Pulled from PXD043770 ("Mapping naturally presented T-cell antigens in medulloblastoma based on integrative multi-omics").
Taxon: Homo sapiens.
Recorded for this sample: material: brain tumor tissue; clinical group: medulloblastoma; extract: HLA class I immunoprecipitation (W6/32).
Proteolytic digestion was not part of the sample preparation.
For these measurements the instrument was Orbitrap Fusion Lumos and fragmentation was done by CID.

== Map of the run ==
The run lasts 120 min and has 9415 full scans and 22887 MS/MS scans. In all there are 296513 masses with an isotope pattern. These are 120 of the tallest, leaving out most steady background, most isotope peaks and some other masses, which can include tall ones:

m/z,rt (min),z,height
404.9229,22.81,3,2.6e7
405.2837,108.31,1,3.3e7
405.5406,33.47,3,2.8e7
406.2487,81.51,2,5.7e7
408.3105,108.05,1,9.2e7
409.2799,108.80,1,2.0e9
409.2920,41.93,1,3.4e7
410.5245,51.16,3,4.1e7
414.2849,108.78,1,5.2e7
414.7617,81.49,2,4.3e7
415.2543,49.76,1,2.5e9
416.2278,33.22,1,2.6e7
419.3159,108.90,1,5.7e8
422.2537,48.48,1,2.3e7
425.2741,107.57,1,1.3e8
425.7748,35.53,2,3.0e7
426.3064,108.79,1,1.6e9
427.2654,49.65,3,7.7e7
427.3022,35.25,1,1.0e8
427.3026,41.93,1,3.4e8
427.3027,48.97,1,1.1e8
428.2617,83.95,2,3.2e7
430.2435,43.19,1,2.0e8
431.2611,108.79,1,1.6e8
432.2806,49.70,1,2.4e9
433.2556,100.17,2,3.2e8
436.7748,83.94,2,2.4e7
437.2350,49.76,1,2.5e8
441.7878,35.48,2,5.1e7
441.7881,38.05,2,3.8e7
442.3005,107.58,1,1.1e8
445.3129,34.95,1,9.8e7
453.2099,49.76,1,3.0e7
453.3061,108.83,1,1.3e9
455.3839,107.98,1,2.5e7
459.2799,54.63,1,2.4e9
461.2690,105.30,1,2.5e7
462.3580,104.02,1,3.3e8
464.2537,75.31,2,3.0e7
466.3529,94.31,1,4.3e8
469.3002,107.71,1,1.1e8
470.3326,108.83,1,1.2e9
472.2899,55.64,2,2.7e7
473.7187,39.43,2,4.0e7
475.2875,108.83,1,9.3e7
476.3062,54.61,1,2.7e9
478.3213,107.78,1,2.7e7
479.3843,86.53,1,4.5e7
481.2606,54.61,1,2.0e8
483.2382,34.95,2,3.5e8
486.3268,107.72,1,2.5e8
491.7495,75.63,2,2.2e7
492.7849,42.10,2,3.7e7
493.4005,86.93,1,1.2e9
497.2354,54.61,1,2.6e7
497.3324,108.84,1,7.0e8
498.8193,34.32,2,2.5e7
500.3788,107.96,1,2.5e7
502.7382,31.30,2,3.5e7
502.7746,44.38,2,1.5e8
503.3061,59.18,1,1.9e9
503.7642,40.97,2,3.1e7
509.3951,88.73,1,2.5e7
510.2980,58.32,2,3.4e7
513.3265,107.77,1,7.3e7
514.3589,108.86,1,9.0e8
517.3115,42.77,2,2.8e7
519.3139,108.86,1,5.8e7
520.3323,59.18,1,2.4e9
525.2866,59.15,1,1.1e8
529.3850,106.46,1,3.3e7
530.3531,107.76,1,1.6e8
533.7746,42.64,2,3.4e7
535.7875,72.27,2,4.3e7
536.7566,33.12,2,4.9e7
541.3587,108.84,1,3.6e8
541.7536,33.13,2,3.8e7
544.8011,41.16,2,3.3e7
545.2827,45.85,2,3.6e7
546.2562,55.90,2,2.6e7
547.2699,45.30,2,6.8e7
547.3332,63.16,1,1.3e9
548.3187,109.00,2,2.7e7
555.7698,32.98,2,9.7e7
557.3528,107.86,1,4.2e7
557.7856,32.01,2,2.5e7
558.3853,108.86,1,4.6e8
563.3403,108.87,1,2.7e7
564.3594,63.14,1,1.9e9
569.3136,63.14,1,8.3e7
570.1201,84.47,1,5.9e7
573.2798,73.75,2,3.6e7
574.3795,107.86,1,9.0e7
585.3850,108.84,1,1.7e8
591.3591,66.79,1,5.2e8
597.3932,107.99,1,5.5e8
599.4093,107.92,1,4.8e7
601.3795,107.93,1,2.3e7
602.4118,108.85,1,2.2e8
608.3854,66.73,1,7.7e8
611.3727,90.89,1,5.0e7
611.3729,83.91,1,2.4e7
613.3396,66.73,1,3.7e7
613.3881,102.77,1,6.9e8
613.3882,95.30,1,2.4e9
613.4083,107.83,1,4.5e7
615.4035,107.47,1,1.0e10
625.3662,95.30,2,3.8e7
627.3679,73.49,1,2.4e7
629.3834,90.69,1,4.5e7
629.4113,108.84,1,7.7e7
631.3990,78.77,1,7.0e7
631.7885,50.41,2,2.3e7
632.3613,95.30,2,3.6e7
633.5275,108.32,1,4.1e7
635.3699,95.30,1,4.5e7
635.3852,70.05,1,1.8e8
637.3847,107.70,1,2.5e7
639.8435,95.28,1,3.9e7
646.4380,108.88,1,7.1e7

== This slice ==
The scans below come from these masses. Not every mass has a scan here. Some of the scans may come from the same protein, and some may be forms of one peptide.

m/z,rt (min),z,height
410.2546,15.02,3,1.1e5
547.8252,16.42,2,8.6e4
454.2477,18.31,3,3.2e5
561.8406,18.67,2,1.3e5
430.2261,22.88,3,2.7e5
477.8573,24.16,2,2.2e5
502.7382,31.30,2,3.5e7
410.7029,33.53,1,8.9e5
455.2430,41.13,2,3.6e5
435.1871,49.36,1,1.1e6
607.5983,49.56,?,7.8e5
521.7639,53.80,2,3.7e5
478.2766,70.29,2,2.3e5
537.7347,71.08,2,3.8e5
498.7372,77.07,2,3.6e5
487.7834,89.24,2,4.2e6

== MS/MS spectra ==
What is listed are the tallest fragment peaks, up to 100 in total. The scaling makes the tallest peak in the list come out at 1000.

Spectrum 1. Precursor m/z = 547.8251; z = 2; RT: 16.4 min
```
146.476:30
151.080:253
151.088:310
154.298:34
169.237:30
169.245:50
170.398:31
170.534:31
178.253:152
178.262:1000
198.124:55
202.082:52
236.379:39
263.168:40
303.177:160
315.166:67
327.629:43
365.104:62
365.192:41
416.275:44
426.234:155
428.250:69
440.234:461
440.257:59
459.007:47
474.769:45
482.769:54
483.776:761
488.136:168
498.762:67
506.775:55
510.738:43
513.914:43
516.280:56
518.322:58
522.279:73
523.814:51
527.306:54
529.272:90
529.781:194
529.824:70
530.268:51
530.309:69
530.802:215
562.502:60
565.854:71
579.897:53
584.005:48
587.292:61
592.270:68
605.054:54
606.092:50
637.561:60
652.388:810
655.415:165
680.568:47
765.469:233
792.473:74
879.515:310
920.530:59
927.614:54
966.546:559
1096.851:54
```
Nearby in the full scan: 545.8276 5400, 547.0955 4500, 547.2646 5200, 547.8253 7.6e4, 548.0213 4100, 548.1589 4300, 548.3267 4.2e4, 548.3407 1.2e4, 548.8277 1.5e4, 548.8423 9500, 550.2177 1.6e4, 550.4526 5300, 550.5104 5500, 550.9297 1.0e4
Peak identities: y(2) at 303.177, y(3) at 440.234, y(5) at 652.388, y(6) at 765.469, y(7) at 879.515, y(7)^2+ at 440.257, y(8) at 966.546, y(8)^2+ at 483.776, b(6) at 655.415, b(7) at 792.473, b(8) at 920.530, y(4)-NH3 at 522.279, y(8)-H2O^2+ at 474.769, b(2)-H2O at 198.124, b(4)-NH3 at 426.234, SN internal at 202.082, SNL internal at 315.166, VHQ internal at 365.192, SNLI internal at 428.250
Possible peptides:
* KSNLIVHQR (prob. 99%)

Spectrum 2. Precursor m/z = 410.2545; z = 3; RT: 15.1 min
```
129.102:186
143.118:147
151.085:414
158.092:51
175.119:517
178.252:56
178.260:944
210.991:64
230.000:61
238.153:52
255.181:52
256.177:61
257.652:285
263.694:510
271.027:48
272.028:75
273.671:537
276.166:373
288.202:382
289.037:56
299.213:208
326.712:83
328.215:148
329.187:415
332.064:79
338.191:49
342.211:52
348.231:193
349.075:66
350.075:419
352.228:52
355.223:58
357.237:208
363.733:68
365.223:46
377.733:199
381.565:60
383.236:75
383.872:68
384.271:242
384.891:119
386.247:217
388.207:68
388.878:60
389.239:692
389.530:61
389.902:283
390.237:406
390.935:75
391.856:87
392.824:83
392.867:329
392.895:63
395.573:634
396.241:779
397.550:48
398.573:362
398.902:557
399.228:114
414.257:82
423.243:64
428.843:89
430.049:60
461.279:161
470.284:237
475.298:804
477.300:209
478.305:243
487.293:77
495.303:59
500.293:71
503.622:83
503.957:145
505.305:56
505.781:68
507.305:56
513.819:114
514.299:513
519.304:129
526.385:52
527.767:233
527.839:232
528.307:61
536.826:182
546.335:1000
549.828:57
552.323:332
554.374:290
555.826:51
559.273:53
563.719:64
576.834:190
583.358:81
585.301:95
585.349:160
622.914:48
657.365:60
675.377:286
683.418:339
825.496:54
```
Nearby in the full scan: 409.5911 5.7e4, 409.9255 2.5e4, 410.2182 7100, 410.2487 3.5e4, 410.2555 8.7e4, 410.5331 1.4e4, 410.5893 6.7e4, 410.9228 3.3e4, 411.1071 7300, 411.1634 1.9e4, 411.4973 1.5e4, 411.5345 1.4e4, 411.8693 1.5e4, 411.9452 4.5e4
Peak identities: y(1) at 175.119, y(2) at 276.166, y(4) at 475.298, y(4)^2+ at 238.153, y(5) at 546.335, y(5)^2+ at 273.671, y(6) at 675.377, y(6)^2+ at 338.191, y(8)^2+ at 423.243, y(9)^2+ at 487.293, y(10)^2+ at 536.826, b(2) at 256.177, b(3) at 384.271, b(5) at 554.374, b(6) at 683.418, b(6)^2+ at 342.211, b(7)^2+ at 377.733, b(8) at 825.496, b(9)^2+ at 477.300, y(1)-NH3 at 158.092, y(3)-H2O at 386.247, y(6)-H2O at 657.365, y(6)-H2O^2+ at 329.187, y(10)-NH3^2+ at 528.307, b(10)-NH3^2+ at 519.304, a(5) at 526.385
Possible peptides:
* RVKGIEAAKTR (prob. 99%)

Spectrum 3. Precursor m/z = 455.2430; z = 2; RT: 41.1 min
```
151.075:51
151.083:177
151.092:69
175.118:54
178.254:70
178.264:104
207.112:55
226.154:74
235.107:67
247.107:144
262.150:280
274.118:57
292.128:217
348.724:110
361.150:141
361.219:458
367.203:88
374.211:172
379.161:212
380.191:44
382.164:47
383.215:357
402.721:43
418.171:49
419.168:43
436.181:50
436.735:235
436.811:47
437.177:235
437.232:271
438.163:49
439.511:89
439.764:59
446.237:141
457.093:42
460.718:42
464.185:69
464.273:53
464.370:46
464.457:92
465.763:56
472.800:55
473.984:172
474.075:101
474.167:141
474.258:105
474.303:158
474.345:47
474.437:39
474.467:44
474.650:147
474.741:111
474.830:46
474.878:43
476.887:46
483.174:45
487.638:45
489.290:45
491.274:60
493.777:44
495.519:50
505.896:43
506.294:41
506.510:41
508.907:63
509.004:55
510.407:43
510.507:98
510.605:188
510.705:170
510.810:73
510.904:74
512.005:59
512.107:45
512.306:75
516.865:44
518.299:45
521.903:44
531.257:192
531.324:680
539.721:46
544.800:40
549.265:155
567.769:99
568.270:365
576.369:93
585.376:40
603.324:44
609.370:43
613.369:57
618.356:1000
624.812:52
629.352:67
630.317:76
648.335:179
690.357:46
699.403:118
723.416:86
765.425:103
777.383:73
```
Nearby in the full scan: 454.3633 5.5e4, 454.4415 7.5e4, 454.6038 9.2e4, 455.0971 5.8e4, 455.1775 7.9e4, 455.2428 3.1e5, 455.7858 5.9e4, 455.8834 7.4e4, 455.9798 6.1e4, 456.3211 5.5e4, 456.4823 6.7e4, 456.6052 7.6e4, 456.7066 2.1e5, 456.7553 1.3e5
Peak identities: y(1) at 175.118, y(2) at 262.150, y(3) at 361.219, y(4) at 474.303, y(5) at 531.324, y(6) at 618.356, y(7) at 765.425, y(7)^2+ at 383.215, b(3) at 292.128, b(4) at 379.161, b(5) at 436.181, b(6) at 549.265, b(7) at 648.335, y(7)-H2O^2+ at 374.211, y(8)-H2O^2+ at 402.721, b(3)-H2O at 274.118, b(4)-H2O at 361.150, b(5)-H2O at 418.171, b(6)-H2O at 531.257, b(7)-H2O at 630.317, prec-H2O^2+ at 446.237, FS-CO internal at 207.112, FS internal at 235.107
Possible peptides:
* SGFSGLVSR (prob. 99%)

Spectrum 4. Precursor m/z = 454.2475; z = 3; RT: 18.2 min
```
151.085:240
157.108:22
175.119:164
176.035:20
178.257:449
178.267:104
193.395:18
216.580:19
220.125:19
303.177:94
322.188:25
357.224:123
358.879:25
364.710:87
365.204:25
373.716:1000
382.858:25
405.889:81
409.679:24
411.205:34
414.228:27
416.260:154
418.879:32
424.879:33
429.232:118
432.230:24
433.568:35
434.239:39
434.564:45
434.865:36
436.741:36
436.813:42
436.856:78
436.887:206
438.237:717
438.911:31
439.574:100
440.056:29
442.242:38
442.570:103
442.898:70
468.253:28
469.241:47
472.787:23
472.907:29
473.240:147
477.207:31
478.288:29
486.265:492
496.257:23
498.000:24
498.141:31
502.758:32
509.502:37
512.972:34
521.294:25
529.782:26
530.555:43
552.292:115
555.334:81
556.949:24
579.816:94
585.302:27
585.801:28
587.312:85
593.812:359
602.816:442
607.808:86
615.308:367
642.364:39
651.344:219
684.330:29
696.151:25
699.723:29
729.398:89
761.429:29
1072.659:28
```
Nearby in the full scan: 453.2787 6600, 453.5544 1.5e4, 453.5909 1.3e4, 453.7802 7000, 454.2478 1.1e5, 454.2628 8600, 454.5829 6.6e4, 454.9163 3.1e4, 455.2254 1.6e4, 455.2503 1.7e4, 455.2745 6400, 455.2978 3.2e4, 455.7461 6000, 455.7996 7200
Peak identities: y(1) at 175.119, y(2) at 303.177, y(3) at 416.260, y(6)^2+ at 373.716, y(7)^2+ at 438.237, y(8)^2+ at 502.758, y(9)^2+ at 552.292, y(10)^2+ at 602.816, b(3) at 357.224, b(4) at 486.265, b(5) at 615.308, b(8)^2+ at 473.240, b(9)^2+ at 529.782, b(10)^2+ at 593.812, y(1)-H2O at 157.108, y(4)-NH3 at 555.334, y(5)-NH3 at 642.364, y(6)-NH3 at 729.398, y(6)-H2O^2+ at 364.710, y(6)-NH3^2+ at 365.204, y(7)-H2O^2+ at 429.232, b(4)-H2O at 468.253, b(4)-NH3 at 469.241, b(6)-H2O at 684.330, b(10)-NH3^2+ at 585.302, a(5) at 587.312, b(10)-NH3^2+ M+1 at 585.801
Possible peptides:
* RTVEESSRIQR (prob. 99%)

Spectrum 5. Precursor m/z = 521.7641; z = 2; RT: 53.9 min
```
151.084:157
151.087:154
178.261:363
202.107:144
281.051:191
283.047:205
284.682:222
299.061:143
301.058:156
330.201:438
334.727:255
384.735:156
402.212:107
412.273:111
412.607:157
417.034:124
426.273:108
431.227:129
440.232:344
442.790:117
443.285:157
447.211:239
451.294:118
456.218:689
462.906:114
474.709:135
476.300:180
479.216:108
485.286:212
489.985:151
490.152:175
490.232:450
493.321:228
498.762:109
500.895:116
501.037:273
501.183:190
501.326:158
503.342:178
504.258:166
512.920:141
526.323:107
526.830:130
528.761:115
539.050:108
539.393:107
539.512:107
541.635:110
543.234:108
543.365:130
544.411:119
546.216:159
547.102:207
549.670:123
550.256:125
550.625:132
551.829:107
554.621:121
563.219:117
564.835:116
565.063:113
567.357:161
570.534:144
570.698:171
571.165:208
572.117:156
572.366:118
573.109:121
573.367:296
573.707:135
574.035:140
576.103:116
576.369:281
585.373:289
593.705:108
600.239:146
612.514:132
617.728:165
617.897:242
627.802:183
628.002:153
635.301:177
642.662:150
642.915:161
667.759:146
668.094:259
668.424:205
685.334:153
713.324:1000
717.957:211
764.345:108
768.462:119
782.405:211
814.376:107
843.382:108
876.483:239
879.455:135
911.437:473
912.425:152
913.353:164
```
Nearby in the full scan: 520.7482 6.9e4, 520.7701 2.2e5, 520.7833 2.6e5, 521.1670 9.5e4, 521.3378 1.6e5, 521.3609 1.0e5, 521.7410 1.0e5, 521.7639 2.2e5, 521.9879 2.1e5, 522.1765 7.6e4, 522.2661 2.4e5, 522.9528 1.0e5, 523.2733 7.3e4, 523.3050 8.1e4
Peak identities: y(3) at 330.201, y(4) at 443.285, y(7) at 782.405, y(8) at 879.455, y(8)^2+ at 440.232, b(5) at 600.239, b(6) at 713.324, b(8)^2+ at 456.218, y(8)-H2O^2+ at 431.227, b(8)-H2O^2+ at 447.211, a(6) at 685.334
Possible peptides:
* YPDSHLPTL (prob. 99%)

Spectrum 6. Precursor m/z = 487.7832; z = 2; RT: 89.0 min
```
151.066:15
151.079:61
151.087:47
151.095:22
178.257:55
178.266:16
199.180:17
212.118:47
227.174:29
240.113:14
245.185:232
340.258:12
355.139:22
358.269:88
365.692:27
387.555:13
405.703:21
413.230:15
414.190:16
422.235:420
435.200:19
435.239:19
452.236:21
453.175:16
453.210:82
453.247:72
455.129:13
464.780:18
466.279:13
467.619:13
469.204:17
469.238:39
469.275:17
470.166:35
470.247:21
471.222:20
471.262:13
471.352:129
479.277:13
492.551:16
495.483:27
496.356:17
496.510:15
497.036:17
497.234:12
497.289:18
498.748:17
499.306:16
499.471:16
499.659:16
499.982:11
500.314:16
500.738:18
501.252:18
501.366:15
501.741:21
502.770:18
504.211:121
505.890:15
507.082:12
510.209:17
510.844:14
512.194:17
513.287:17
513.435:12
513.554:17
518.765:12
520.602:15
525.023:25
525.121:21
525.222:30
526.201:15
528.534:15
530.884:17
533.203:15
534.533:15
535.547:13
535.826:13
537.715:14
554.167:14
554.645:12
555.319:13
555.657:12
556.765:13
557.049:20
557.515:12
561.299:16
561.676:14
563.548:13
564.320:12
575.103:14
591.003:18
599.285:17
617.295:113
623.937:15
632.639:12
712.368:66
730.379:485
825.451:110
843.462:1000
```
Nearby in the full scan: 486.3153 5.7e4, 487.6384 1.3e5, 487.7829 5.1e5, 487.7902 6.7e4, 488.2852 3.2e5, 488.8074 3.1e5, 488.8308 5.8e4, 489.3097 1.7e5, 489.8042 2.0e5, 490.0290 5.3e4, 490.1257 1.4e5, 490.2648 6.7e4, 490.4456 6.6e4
Peak identities: y(2) at 245.185, y(3) at 358.269, y(4) at 471.352, b(5) at 504.211, b(6) at 617.295, b(7) at 730.379, b(8) at 843.462, y(2)-H2O at 227.174, y(3)-H2O at 340.258, b(6)-H2O at 599.285, b(7)-H2O at 712.368, b(8)-H2O at 825.451
Possible peptides:
* MVDGTLLLL (prob. 75%)
* GTMVDLILI (prob. 15%)
Different peptides fit this precursor.

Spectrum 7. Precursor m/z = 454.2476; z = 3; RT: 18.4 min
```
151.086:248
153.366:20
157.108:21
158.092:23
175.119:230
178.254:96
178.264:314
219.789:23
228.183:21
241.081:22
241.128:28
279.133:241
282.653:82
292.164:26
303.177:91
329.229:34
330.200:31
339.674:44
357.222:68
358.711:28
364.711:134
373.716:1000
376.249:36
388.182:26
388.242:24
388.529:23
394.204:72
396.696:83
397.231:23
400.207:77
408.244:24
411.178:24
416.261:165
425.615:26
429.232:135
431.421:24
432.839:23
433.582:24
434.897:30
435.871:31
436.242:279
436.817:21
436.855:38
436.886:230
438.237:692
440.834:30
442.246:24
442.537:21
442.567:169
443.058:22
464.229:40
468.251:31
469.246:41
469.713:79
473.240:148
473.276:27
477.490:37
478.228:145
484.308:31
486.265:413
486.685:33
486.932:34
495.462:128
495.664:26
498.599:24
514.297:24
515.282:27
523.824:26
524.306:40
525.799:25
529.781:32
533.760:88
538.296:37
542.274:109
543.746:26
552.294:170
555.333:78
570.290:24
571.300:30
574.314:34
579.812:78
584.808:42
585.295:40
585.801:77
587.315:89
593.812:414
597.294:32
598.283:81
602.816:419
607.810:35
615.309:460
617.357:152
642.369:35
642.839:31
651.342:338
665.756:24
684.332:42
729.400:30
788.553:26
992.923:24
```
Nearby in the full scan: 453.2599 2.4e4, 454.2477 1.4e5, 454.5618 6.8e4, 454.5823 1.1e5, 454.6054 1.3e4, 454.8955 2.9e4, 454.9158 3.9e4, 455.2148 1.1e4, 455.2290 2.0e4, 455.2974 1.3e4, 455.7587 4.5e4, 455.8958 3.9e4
The same precursor as scan 4 and at about the same time. The peaks in common include that scan's b(10)^2+, y(1), y(2), y(3), y(6)^2+, y(7)^2+, y(9)^2+ and y(10)^2+.
Peak identities: y(1) at 175.119, y(2) at 303.177, y(3) at 416.261, y(5)^2+ at 330.200, y(6)^2+ at 373.716, y(7)^2+ at 438.237, y(9)^2+ at 552.294, y(10)^2+ at 602.816, b(3) at 357.222, b(4) at 486.265, b(5) at 615.309, b(8)^2+ at 473.240, b(9)^2+ at 529.781, b(10)^2+ at 593.812, y(1)-H2O at 157.108, y(1)-NH3 at 158.092, y(4)-NH3 at 555.333, y(5)-NH3 at 642.369, y(6)-NH3 at 729.400, y(6)-H2O^2+ at 364.711, y(7)-H2O^2+ at 429.232, b(2)-NH3 at 241.128, b(4)-H2O at 468.251, b(5)-H2O at 597.294, b(5)-NH3 at 598.283, b(6)-H2O at 684.332, b(10)-H2O^2+ at 584.808, b(10)-NH3^2+ at 585.295, a(3) at 329.229, a(5) at 587.315
Possible peptides:
* RTVEESSRIQR (prob. 99%)

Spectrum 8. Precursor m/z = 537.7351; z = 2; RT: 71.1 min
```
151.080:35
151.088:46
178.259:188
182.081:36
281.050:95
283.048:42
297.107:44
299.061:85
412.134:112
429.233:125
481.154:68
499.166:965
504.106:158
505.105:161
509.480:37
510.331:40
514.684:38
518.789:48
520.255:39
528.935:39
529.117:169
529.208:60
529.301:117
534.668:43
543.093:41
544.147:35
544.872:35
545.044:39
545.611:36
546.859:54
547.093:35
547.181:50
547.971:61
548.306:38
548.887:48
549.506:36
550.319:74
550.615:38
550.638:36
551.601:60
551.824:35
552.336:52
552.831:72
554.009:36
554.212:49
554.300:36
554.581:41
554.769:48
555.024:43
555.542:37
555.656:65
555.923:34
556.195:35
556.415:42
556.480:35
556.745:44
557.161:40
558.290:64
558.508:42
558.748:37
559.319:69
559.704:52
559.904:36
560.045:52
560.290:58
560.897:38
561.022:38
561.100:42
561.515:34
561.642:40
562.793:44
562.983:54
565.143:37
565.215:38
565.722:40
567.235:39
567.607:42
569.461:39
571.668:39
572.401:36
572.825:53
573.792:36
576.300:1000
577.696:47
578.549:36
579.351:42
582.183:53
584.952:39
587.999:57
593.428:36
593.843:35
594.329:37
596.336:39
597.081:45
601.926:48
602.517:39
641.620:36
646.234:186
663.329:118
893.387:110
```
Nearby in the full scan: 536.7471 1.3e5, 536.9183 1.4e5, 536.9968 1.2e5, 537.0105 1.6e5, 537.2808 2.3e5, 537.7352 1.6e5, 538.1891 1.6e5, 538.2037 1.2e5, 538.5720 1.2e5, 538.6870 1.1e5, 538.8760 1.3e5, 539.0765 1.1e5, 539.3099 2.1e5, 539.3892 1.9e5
Peak identities: y(1) at 182.081, y(2) at 297.107, y(3) at 412.134, y(4) at 499.166, y(5) at 646.234, b(4) at 429.233, b(5) at 576.300, b(6) at 663.329, b(8) at 893.387, y(4)-H2O at 481.154, b(5)-H2O at 558.290, a(5) at 548.306
Possible peptides:
* LSDLFSDDY (prob. 98%)

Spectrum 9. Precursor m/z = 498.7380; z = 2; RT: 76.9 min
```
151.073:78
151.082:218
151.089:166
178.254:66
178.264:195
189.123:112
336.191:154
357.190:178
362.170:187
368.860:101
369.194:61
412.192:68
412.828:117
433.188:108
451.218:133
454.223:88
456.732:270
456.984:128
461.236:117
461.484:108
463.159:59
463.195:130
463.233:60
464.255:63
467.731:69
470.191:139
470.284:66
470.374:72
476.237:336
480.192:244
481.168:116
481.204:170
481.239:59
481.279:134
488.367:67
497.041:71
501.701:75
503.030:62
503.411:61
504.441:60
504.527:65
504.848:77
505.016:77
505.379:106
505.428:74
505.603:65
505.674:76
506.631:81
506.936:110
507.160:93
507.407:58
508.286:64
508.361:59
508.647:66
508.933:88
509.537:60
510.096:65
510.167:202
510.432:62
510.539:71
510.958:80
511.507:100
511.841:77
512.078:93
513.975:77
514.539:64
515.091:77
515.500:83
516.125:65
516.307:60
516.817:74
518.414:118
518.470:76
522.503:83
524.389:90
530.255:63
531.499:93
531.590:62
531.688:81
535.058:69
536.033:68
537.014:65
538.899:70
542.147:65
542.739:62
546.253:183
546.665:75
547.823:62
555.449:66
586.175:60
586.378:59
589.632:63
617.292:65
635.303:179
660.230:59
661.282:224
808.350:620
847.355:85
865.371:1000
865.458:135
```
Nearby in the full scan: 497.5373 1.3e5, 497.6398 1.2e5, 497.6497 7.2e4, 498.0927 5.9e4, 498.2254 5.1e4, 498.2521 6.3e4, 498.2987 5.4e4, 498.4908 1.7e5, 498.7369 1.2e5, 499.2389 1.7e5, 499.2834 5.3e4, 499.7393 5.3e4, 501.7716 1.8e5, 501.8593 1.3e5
Peak identities: y(2) at 189.123, y(3) at 336.191, y(4) at 451.218, y(6) at 635.303, b(3) at 362.170, b(5) at 546.253, b(6) at 661.282, b(7) at 808.350, b(8) at 865.371, y(6)-H2O at 617.292, b(8)-H2O at 847.355
Possible peptides:
* YPTPSDFGL (prob. 98%)

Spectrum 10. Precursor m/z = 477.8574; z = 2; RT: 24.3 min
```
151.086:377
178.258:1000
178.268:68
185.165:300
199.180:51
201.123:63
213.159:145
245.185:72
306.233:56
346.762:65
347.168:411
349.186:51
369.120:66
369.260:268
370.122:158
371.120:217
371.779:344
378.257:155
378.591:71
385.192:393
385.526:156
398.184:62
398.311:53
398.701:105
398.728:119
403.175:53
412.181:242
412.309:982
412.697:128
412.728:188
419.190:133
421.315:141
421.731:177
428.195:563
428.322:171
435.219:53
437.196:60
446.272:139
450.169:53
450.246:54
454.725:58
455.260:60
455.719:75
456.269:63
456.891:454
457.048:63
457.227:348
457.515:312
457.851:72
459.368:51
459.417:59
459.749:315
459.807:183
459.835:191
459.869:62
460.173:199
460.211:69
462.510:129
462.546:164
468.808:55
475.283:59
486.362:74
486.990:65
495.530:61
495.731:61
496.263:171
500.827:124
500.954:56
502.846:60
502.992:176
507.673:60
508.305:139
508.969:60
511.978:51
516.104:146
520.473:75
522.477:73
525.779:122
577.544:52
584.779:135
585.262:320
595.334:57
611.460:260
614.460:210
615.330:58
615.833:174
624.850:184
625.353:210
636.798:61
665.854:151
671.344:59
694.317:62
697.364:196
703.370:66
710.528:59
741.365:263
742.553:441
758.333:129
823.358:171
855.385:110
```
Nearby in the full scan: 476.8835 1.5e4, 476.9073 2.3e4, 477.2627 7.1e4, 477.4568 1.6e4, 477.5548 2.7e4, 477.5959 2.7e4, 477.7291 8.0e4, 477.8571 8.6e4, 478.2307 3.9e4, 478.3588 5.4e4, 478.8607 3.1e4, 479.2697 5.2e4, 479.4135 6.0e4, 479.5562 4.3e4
Peak identities: y(2) at 245.185, y(4) at 486.362, y(5) at 614.460, y(6) at 742.553, y(6)^2+ at 371.779, y(7)^2+ at 428.322, b(2) at 213.159, b(6) at 710.528, b(7)^2+ at 412.309, b(6)-H2O^2+ at 346.762, a(2) at 185.165
Possible peptides:
* VIKKKIIL (prob. 99%)

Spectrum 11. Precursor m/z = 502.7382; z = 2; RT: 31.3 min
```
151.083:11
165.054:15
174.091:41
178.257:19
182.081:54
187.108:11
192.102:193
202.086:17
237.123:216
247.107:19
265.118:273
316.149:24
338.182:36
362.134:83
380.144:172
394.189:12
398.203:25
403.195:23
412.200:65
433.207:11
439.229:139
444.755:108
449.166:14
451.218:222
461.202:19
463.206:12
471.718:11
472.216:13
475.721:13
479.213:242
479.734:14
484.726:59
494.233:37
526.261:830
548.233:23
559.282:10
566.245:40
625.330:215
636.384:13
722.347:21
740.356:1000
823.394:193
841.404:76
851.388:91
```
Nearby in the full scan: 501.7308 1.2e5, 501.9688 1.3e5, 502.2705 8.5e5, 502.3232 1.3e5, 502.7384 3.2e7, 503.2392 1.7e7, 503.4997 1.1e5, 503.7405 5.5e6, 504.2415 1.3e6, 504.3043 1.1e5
Peak identities: y(1) at 182.081, y(2) at 338.182, y(3) at 439.229, y(4) at 526.261, y(5) at 625.330, y(6) at 740.356, y(7) at 841.404, b(2) at 265.118, b(3) at 380.144, b(4) at 479.213, b(5) at 566.245, b(7) at 823.394, b(7)^2+ at 412.200, y(6)-H2O at 722.347, b(2)-H2O at 247.107, b(3)-H2O at 362.134, b(4)-H2O at 461.202, b(5)-H2O at 548.233, b(7)-H2O^2+ at 403.195, a(2) at 237.123, a(4) at 451.218, VS internal at 187.108, TDV internal at 316.149
Possible peptides:
* YTDVSTRY (prob. 99%)

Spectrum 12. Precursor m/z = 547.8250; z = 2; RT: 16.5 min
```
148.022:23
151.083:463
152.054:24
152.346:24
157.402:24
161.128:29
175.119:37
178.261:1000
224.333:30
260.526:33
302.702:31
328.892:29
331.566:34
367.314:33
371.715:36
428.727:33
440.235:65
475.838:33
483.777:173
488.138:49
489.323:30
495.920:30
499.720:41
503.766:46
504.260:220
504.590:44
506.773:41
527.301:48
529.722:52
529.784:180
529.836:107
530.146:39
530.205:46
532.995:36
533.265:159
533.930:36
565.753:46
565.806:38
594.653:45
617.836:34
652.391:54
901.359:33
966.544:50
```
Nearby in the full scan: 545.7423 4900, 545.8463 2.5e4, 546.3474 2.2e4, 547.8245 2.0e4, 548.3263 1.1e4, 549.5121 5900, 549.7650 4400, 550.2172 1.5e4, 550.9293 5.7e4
Same precursor as scan 1 and at about the same time. Recurring here: that scan's y(3), y(5), y(8) and y(8)^2+.
Peak identities: y(1) at 175.119, y(3) at 440.235, y(5) at 652.391, y(8) at 966.544, y(8)^2+ at 483.777
Possible peptides:
* KSNLIVHQR (prob. 85%)
* none of these (prob. 15%)

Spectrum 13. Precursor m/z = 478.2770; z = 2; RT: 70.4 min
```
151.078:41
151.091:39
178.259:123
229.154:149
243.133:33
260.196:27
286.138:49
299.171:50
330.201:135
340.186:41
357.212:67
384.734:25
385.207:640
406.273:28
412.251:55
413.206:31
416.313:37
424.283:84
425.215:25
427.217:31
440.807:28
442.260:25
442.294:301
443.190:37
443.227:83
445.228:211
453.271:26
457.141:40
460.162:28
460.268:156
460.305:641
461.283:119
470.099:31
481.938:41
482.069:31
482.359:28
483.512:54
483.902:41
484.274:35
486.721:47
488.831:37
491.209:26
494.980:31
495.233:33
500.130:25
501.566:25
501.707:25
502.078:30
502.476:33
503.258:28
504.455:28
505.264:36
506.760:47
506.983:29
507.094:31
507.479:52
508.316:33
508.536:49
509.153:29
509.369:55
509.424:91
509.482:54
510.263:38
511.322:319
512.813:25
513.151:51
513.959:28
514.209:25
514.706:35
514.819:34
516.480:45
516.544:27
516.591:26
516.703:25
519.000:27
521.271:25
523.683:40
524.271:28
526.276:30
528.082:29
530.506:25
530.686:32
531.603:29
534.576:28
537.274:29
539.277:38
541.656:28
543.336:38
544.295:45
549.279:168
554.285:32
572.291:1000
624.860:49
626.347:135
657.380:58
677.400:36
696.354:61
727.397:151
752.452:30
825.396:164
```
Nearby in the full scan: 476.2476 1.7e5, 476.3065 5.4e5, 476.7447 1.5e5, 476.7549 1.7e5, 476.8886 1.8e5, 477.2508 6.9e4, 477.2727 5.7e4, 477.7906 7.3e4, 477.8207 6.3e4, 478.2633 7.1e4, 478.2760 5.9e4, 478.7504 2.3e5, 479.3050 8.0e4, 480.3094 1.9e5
Peak identities: y(2) at 229.154, y(3) at 330.201, y(4) at 445.228, y(5) at 544.295, y(6) at 657.380, b(3) at 299.171, b(4) at 412.251, b(5) at 511.322, b(6) at 626.347, b(7) at 727.397, y(4)-H2O at 427.217, y(7)-H2O at 752.452
Possible peptides:
* NAILVDTPL (prob. 99%)
Probable co-eluting peptide: GVEVPDVEL (2+, m/z 478.75): b(3) at 286.138, b(4) at 385.207, y(5) at 572.291, b(7) at 696.354, b(8) at 825.396

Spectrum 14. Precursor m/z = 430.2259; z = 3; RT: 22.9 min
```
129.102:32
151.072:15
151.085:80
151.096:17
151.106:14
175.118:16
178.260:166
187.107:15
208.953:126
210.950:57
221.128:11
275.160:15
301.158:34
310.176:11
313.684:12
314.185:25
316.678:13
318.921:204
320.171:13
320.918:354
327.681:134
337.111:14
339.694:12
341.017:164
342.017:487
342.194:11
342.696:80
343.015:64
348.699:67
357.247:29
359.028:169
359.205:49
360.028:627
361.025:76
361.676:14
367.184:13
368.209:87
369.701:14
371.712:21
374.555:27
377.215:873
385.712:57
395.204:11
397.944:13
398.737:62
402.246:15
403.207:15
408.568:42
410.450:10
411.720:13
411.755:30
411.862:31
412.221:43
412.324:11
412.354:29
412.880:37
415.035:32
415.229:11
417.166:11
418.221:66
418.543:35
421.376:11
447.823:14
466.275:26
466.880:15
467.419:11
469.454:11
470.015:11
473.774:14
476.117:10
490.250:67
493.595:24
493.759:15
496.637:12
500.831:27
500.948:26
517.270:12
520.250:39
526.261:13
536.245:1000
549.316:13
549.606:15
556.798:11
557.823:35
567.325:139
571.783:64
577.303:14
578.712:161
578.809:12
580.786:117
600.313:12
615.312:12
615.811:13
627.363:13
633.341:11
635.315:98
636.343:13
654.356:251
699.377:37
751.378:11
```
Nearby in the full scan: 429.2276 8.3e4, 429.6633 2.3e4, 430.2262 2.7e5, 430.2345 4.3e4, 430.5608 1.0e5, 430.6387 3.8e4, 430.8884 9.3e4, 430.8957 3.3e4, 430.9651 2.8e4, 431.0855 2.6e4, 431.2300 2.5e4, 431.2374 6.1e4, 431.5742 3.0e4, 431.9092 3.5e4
Peak identities: y(2) at 310.176, y(3) at 466.275, y(4) at 567.325, y(5) at 654.356, y(5)^2+ at 327.681, y(6)^2+ at 377.215, b(2) at 320.171, b(4) at 536.245, b(5) at 635.315, b(6)^2+ at 361.676, b(8)^2+ at 490.250, b(9)^2+ at 571.783, y(1)-H2O at 129.102, y(4)-H2O at 549.316, y(4)-H2O^2+ at 275.160, y(5)-H2O at 636.343, y(6)-H2O^2+ at 368.209, b(3)-H2O at 403.207
Possible peptides:
* RYTDVSTRYK (prob. 99%)

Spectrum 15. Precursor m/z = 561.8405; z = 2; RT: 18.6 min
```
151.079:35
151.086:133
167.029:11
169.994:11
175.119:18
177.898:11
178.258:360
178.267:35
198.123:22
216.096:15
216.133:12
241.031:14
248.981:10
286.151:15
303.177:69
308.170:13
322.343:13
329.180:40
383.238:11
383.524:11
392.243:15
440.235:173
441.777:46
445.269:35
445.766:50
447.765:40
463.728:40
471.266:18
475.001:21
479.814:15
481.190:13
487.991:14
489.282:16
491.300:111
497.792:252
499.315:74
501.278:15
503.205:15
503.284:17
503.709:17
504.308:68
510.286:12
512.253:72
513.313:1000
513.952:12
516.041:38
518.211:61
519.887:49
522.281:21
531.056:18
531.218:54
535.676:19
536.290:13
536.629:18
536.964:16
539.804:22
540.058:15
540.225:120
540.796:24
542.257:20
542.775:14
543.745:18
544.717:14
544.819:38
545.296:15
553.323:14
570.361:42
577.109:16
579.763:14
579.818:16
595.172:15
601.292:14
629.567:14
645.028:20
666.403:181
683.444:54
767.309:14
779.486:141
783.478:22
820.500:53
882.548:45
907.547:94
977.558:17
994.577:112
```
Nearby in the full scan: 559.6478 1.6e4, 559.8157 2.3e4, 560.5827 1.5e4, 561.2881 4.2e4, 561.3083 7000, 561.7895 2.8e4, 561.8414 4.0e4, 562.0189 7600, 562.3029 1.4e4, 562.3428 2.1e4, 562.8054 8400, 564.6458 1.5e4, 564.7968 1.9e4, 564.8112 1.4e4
Peak identities: y(1) at 175.119, y(2) at 303.177, y(3) at 440.235, y(4) at 553.323, y(5) at 666.403, y(6) at 779.486, y(7) at 907.547, y(8) at 994.577, y(8)^2+ at 497.792, b(2) at 216.133, b(5) at 570.361, b(6) at 683.444, b(7) at 820.500, y(2)-NH3 at 286.151, y(4)-NH3 at 536.290, y(7)-NH3^2+ at 445.766, y(8)-NH3 at 977.558, y(8)-NH3^2+ at 489.282, b(2)-H2O at 198.123, SQL internal at 329.180
Possible peptides:
* KSQLIIHQR (prob. 75%)
* KSQLLLHQR (prob. 25%)
The sequence fits with Ile and with Leu.

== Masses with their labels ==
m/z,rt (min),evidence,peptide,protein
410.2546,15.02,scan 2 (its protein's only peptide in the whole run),RVKGIEAAKTR,ZNF385A (rests on one peptide)
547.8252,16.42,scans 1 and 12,KSNLIVHQR,ZNF268 (or a close relative)
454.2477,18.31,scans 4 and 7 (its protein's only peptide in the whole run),RTVEESSRIQR,MPP2 (rests on one peptide)
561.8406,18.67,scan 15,KSQLIIHQR (I or L uncertain),ZNF268 (or a close relative)
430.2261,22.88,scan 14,RYTDVSTRYK,TMX2
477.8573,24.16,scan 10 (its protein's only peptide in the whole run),VIKKKIIL,TRANK1 (rests on one peptide)
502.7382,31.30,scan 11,YTDVSTRY,TMX2
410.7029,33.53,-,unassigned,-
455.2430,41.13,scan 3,SGFSGLVSR,IER5L
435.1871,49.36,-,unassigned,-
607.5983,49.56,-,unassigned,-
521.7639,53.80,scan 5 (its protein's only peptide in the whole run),YPDSHLPTL,KIAA1217 (rests on one peptide)
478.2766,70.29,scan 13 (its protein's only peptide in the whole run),NAILVDTPL,ATP6V0D1 (rests on one peptide)
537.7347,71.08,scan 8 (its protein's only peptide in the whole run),LSDLFSDDY,CEBPB (rests on one peptide)
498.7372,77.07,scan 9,YPTPSDFGL,IER5L
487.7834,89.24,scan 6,MVDGTLLLL (uncertain),"HLA-E, if the peptide is right"

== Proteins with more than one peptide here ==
- Scans 1, 12 and 15: 2 peptides of Zinc finger protein 268 (ZNF268, Q14587). These scans cover residues 540-548 and 624-632 of its 947 residues. Each could also come from a close relative.
- Scans 3 and 9: 2 peptides of Immediate early response gene 5-like protein (IER5L, Q5T953). These scans cover residues 240-248 and 362-370 of its 404 residues.
- Scans 11 and 14: 2 peptides of Thioredoxin-related transmembrane protein 2 (TMX2, Q9Y320). These scans cover residues 198-207 of its 296 residues.